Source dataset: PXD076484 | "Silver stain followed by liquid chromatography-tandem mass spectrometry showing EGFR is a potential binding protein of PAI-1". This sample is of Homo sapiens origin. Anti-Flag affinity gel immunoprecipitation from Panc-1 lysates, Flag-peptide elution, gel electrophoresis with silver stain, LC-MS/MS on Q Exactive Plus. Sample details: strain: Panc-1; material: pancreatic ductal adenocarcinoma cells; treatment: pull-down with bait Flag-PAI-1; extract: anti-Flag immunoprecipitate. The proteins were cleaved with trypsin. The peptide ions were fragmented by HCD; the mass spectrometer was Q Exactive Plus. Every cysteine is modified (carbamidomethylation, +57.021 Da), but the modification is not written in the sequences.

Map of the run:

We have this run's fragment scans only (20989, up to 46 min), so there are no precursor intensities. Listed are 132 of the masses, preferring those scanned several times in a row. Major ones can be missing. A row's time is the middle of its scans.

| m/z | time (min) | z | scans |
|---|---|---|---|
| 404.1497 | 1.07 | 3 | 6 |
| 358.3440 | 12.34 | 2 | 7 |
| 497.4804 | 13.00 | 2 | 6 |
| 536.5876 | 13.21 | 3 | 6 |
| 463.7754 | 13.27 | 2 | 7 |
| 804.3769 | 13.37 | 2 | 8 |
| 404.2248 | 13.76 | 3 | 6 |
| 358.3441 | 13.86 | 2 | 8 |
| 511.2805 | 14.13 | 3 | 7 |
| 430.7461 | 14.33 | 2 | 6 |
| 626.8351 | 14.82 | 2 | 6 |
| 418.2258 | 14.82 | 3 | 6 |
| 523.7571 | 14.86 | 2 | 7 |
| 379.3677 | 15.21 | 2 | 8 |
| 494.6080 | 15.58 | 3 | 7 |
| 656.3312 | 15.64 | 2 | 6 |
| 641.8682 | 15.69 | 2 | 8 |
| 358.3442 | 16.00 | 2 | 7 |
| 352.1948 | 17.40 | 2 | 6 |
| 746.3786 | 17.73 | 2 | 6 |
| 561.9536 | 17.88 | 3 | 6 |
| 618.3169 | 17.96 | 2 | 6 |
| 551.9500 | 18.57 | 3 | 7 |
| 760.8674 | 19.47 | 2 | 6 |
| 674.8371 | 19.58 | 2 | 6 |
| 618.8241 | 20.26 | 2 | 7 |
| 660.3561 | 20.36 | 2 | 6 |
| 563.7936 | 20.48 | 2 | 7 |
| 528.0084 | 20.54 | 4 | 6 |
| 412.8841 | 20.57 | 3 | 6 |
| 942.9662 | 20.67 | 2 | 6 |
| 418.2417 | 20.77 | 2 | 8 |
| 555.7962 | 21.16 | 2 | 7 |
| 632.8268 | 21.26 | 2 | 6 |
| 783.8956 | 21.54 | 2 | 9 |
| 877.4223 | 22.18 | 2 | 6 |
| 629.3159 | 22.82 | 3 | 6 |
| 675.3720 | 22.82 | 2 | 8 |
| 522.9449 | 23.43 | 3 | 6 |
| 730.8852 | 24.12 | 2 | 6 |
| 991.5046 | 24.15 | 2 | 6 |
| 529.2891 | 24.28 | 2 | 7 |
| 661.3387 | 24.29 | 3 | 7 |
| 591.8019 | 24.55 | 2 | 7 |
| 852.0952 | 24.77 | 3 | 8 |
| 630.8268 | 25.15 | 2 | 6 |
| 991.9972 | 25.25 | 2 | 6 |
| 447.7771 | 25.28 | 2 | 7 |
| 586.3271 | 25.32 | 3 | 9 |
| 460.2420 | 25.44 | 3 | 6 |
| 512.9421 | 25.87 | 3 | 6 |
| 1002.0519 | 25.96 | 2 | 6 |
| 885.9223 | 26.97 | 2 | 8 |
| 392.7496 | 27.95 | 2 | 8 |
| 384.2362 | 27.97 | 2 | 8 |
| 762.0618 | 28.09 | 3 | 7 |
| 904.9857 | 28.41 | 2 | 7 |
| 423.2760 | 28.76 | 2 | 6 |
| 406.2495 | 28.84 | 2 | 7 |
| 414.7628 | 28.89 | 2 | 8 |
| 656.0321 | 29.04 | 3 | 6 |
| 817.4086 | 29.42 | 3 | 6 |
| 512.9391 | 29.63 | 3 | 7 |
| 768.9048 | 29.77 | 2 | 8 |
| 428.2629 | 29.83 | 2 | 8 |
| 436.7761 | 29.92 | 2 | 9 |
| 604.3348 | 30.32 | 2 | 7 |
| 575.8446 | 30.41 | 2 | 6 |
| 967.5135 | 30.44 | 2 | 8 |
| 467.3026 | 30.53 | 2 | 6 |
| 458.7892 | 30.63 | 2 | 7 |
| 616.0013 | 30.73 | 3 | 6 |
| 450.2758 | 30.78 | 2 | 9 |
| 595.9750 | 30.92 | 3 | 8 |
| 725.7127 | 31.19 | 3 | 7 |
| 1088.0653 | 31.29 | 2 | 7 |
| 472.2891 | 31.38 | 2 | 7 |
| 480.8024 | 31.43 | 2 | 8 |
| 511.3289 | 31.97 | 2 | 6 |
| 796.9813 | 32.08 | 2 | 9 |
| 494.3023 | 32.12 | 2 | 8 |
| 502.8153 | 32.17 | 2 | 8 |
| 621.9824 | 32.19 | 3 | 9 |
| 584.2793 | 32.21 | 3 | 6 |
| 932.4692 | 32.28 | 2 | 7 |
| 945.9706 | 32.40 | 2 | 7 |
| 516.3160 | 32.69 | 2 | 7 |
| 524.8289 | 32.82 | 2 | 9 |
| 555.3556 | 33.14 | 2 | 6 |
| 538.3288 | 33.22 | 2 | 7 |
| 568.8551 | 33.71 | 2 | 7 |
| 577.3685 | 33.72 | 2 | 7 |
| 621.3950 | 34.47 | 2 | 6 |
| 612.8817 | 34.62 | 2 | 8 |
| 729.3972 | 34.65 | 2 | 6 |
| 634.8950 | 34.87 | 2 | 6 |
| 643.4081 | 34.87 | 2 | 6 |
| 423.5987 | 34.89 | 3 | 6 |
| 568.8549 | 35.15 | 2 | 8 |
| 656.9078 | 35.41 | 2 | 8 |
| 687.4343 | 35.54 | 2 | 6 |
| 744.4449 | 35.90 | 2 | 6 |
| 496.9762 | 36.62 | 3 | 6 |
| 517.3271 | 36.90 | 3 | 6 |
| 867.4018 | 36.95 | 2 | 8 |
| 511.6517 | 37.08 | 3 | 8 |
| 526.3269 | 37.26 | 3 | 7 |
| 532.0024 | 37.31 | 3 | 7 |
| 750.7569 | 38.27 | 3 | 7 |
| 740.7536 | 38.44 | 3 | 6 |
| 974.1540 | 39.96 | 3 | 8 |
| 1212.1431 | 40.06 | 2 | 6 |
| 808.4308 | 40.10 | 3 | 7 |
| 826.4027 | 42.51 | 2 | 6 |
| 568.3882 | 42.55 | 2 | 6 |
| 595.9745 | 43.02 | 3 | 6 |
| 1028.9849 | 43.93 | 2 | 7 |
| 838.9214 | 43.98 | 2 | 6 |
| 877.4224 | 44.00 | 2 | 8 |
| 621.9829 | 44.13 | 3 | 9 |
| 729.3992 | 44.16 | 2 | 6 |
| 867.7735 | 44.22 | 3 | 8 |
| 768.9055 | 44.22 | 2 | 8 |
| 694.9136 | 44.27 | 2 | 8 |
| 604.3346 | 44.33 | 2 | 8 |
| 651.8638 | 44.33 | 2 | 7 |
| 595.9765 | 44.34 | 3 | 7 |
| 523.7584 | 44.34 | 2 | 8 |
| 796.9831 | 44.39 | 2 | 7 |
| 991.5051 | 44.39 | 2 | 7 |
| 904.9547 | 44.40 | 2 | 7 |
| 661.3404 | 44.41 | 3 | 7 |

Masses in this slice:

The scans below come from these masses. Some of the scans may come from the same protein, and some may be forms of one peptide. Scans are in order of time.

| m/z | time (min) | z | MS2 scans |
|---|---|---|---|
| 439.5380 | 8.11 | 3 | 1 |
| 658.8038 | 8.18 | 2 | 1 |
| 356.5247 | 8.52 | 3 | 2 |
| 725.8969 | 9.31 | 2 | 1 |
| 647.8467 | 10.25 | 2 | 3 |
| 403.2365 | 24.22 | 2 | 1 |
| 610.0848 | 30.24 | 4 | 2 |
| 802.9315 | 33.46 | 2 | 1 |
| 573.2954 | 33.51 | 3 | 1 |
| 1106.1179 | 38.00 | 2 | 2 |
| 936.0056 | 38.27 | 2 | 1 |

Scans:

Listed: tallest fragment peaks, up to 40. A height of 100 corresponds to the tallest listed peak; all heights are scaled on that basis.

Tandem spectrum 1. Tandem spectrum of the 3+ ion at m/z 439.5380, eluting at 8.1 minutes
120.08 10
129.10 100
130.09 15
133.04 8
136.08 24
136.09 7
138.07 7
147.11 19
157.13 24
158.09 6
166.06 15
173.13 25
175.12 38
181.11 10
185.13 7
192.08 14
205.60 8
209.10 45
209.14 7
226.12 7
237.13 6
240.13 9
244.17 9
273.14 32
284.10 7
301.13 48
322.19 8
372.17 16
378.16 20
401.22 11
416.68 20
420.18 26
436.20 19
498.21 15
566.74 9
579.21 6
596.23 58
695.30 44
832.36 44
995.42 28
Potential peptides:
1. LAHYHVCCTR	99%
Protein: Bifunctional UDP-N-acetylglucosamine 2-epimerase/N-acetylmannosamine kinase (GNE, Q9Y223)
Identified fragments:
imm. C(cam): 133.04
imm. Y: 136.08
a2: 157.13
y1-NH3: 158.09
y1: 175.12
int AH-CO: 181.11
b2: 185.13
int AH: 209.10
int HV-CO: 209.14
int HV: 237.13
int HY-CO: 273.14
int HY: 301.13
b3: 322.19
int AHY: 372.17
y8³⁺: 378.16
y6²⁺: 416.68
y3: 436.20
y7²⁺: 498.21
y8²⁺: 566.74
y4: 596.23
y5: 695.30
y6: 832.36
y7: 995.42

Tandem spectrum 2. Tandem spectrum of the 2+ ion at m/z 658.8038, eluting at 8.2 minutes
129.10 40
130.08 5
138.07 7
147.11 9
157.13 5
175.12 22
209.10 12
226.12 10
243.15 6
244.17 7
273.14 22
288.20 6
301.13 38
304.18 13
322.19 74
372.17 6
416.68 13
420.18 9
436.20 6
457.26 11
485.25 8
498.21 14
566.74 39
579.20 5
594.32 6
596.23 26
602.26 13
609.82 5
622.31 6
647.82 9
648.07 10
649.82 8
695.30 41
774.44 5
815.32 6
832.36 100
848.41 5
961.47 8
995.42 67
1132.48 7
The same neutral mass as scan 1, in a different charge state and at about the same time. Shared peaks include that scan's y3, y4, y5, y6, y6²⁺, y7, y7²⁺ and y8²⁺.
Potential peptides:
1. LAHYHVCCTR	99%
Protein: Bifunctional UDP-N-acetylglucosamine 2-epimerase/N-acetylmannosamine kinase (GNE, Q9Y223)
Identified fragments:
a2: 157.13
y1: 175.12
int AH: 209.10
int HY-CO: 273.14
int HY: 301.13
b3-H2O: 304.18
b3: 322.19
int AHY: 372.17
y6²⁺: 416.68
y3: 436.20
a4: 457.26
b4: 485.25
y7²⁺: 498.21
y8²⁺: 566.74
y4-NH3: 579.20
y4: 596.23
y9²⁺: 602.26
b5: 622.31
y5: 695.30
y6: 832.36
y7: 995.42
y8: 1132.48

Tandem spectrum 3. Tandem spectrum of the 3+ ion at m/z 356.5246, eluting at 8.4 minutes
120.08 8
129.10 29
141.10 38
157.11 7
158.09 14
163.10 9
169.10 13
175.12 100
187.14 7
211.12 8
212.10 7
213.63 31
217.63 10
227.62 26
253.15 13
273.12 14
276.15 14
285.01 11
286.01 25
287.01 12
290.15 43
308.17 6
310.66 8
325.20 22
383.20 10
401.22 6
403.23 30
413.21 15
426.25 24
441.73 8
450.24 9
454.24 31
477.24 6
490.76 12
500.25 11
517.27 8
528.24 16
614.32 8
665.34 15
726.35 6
Potential peptides:
1. RAEPGPGEVR	70%
2. RAEPPGGEVR	20%
Two adjacent residues could be the other way round.
Protein: APC membrane recruitment protein 2 (AMER2, Q8N7J2), if the peptide is right
Identified fragments under the best match:
y1-H2O: 157.11
y1-NH3: 158.09
y1: 175.12
b2-NH3: 211.12
int GPG: 212.10
b4²⁺: 227.62
y3: 403.23
a4: 426.25
b4: 454.24
y6: 614.32
b7: 665.34

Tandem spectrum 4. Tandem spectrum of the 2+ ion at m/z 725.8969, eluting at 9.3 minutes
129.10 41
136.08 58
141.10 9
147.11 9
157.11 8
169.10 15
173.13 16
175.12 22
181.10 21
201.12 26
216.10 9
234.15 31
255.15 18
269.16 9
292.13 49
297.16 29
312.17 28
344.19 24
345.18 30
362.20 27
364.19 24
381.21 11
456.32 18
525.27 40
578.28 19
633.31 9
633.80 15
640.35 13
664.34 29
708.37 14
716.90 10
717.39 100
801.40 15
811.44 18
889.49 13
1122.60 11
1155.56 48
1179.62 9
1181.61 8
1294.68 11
Potential peptides:
1. RLNQQPSQGLGPR	99%
Protein: Guanine nucleotide-binding protein-like 1 (GNL1, P36915)
Identified fragments:
y1-H2O: 157.11
y1: 175.12
y2-NH3: 255.15
y3-NH3: 312.17
b5: 640.35
p-H2O²⁺: 716.90
p-NH3²⁺: 717.39
y8: 811.44
b10: 1122.60
b11: 1179.62
y11: 1181.61
y12: 1294.68

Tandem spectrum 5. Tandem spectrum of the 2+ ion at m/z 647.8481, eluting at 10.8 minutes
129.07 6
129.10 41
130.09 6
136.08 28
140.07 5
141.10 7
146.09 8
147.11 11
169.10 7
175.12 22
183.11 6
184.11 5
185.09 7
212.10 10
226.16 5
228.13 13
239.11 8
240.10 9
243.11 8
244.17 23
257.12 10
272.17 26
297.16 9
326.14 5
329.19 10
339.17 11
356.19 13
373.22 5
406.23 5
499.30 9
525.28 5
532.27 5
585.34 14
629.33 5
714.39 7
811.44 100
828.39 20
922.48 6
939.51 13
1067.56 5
Potential peptides:
1. LNQQPSQGLGPR	99%
Protein: Guanine nucleotide-binding protein-like 1 (GNL1, P36915)
Identified fragments:
y1: 175.12
int PS: 185.09
b2: 228.13
int NQ: 243.11
int QQ: 257.12
y2: 272.17
y3: 329.19
b3-NH3: 339.17
b3: 356.19
y8²⁺: 406.23
y5: 499.30
y10-H2O²⁺: 525.28
y7: 714.39
y8: 811.44
y9-NH3: 922.48
y9: 939.51
y10: 1067.56

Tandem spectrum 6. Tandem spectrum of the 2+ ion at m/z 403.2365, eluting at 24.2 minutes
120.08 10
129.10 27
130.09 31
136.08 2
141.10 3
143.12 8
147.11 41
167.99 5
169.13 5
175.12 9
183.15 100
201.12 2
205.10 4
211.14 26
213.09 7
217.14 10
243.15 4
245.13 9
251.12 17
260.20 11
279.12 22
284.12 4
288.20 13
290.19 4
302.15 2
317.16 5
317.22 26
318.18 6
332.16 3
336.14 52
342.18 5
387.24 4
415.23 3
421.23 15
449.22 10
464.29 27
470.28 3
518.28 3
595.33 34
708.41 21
Potential peptides:
1. PIMFGIK	99%
Protein: Bifunctional UDP-N-acetylglucosamine 2-epimerase/N-acetylmannosamine kinase (GNE, Q9Y223)
Identified fragments:
imm. F: 120.08
y1-H2O: 129.10
y1-NH3: 130.09
y1: 147.11
a2: 183.15
int FG: 205.10
b2: 211.14
int IM-CO: 217.14
int IM: 245.13
int MF-CO: 251.12
y2: 260.20
int MF: 279.12
y3: 317.22
int FGI: 318.18
int MFG: 336.14
b3: 342.18
int IMFG: 449.22
y4: 464.29
y5: 595.33
y6: 708.41

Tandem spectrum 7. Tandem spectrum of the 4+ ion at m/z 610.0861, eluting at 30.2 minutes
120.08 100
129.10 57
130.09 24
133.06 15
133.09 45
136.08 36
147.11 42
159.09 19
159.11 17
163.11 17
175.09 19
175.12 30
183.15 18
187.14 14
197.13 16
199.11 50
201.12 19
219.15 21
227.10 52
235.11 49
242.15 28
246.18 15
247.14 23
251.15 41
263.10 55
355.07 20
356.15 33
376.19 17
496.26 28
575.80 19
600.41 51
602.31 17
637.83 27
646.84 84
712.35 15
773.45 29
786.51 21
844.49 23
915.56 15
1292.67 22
Potential peptides:
1. LHTIVRGEDEAAMVESVGLALVK	90%
Protein: Bifunctional UDP-N-acetylglucosamine 2-epimerase/N-acetylmannosamine kinase (GNE, Q9Y223)
Identified fragments:
y1-H2O: 129.10
y1-NH3: 130.09
y1: 147.11
int GLA: 242.15
y2: 246.18
b2: 251.15
b10²⁺: 575.80
y6: 600.41
b11-H2O²⁺: 602.31
b12-H2O²⁺: 637.83
b12²⁺: 646.84
b13²⁺: 712.35
y8: 786.51
y9: 915.56
b12: 1292.67

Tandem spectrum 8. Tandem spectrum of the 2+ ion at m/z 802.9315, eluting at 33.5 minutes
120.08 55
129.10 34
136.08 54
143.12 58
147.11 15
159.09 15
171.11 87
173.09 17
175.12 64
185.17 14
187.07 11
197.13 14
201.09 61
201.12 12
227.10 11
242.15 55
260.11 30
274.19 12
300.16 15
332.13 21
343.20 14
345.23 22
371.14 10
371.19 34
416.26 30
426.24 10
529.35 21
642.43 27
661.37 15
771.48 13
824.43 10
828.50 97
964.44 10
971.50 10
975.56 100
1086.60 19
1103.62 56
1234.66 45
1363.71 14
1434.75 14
Potential peptides:
1. AVAEMQFGELLAAVR	99%
Protein: Tripartite motif-containing protein 16 (TRIM16, O95361)
Identified fragments:
imm. F: 120.08
a2: 143.12
b2: 171.11
int AE-CO: 173.09
y1: 175.12
int GE: 187.07
int AE: 201.09
b3: 242.15
int MQ: 260.11
y2: 274.19
int VAE: 300.16
int AEM: 332.13
a4: 343.20
y3: 345.23
b4: 371.19
y4: 416.26
y5: 529.35
y6: 642.43
y7: 771.48
y8: 828.50
y9: 975.56
y10-NH3: 1086.60
y10: 1103.62
y11: 1234.66
y12: 1363.71
y13: 1434.75

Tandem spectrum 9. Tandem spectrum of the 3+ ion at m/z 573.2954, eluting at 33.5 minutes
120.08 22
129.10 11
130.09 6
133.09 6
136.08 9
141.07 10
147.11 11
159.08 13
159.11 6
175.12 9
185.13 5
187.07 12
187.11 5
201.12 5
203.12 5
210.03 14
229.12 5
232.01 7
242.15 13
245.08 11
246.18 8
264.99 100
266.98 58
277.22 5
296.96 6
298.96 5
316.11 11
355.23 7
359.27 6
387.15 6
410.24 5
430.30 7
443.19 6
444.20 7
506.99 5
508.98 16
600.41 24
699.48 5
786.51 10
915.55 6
Against scan 7, this peptide measures about 719.45 Da lighter. Recurring here: that scan's y1, y2, y6, y8 and y9.
Potential peptides:
1. GEDEAAMVESVGLALVK	99%
Protein: Bifunctional UDP-N-acetylglucosamine 2-epimerase/N-acetylmannosamine kinase (GNE, Q9Y223)
Identified fragments:
y1-H2O: 129.10
y1-NH3: 130.09
y1: 147.11
a2: 159.08
b2: 187.07
int GLA: 242.15
y2: 246.18
int DEA: 316.11
int GLAL: 355.23
y3: 359.27
int DEAA: 387.15
y4: 430.30
y6: 600.41
y7: 699.48
y8: 786.51
y9: 915.55

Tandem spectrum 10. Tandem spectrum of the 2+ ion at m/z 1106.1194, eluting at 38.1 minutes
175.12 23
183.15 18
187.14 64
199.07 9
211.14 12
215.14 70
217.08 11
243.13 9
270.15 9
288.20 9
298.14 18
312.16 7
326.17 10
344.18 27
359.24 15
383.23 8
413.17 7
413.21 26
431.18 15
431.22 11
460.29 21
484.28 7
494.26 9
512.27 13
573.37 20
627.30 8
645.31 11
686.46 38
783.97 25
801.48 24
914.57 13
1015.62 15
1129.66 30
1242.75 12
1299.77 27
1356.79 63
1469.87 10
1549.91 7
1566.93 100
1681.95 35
Potential peptides:
1. TLESVDPLGGLNTIDILTAIR	99%
Protein: Dynamin-1-like protein (DNM1L, O00429)
Identified fragments:
y1: 175.12
int PL-CO: 183.15
a2: 187.14
int ES-H2O: 199.07
int PL: 211.14
b2: 215.14
int ES: 217.08
int LE: 243.13
y2: 288.20
int VDP: 312.16
b3-H2O: 326.17
b3: 344.18
y3: 359.24
b4-H2O: 413.21
int ESVD: 431.18
y4: 460.29
b5-H2O: 512.27
y5: 573.37
b6-H2O: 627.30
b6: 645.31
y6: 686.46
y15²⁺: 783.97
y7: 801.48
y8: 914.57
y9: 1015.62
y10: 1129.66
y11: 1242.75
y12: 1299.77
y13: 1356.79
y14: 1469.87
y15-NH3: 1549.91
y15: 1566.93
y16: 1681.95

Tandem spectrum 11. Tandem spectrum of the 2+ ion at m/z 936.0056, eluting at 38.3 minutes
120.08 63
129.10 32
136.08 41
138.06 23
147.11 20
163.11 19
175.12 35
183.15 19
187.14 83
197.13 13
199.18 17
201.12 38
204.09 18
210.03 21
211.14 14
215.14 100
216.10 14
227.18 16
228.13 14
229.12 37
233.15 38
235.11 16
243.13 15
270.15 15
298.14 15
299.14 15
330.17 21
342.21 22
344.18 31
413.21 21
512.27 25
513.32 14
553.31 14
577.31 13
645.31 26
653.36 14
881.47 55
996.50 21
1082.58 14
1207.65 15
Compared with scan 10, the neutral mass is about 340.23 Da lighter. Recurring here: that scan's b2, b3 and b6. Moved by the same mass: scan 10's y5 to 233.15 (y2 here).
Potential peptides:
1. TLESVDPLGGLNTIDILT	90%
Protein: Dynamin-1-like protein (DNM1L, O00429)
Identified fragments:
a2: 187.14
b2-H2O: 197.13
b2: 215.14
int LGG: 228.13
y2: 233.15
int LES: 330.17
int IDI: 342.21
b3: 344.18
b4-H2O: 413.21
b5-H2O: 512.27
b6: 645.31
b11: 1082.58

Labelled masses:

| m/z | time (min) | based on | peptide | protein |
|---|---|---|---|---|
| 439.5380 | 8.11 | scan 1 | LAHYHVCCTR | GNE |
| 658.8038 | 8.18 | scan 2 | LAHYHVCCTR | GNE |
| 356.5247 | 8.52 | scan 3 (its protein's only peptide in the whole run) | RAEPGPGEVR (uncertain) | AMER2, if the peptide is right (rests on one peptide) |
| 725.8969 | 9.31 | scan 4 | RLNQQPSQGLGPR | GNL1 |
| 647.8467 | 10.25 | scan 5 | LNQQPSQGLGPR | GNL1 |
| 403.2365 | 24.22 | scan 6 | PIMFGIK | GNE |
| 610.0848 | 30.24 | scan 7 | LHTIVRGEDEAAMVESVGLALVK | GNE |
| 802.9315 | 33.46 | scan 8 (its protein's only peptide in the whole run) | AVAEMQFGELLAAVR | TRIM16 (rests on one peptide) |
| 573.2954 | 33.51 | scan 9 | GEDEAAMVESVGLALVK | GNE |
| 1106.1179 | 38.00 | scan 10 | TLESVDPLGGLNTIDILTAIR | DNM1L |
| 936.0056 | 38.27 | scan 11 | TLESVDPLGGLNTIDILT | DNM1L |

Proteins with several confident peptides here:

- Scans 1, 2, 6, 7 and 9: 4 peptides of Bifunctional UDP-N-acetylglucosamine 2-epimerase/N-acetylmannosamine kinase (GNE, Q9Y223). These scans cover residues 27-33, 72-94 and 153-162 of its 722 residues.
- Scans 4 and 5: 2 peptides of Guanine nucleotide-binding protein-like 1 (GNL1, P36915). These scans cover residues 62-74 of its 607 residues.
- Scans 10 and 11: 2 peptides of Dynamin-1-like protein (DNM1L, O00429). These scans cover residues 377-397 of its 736 residues.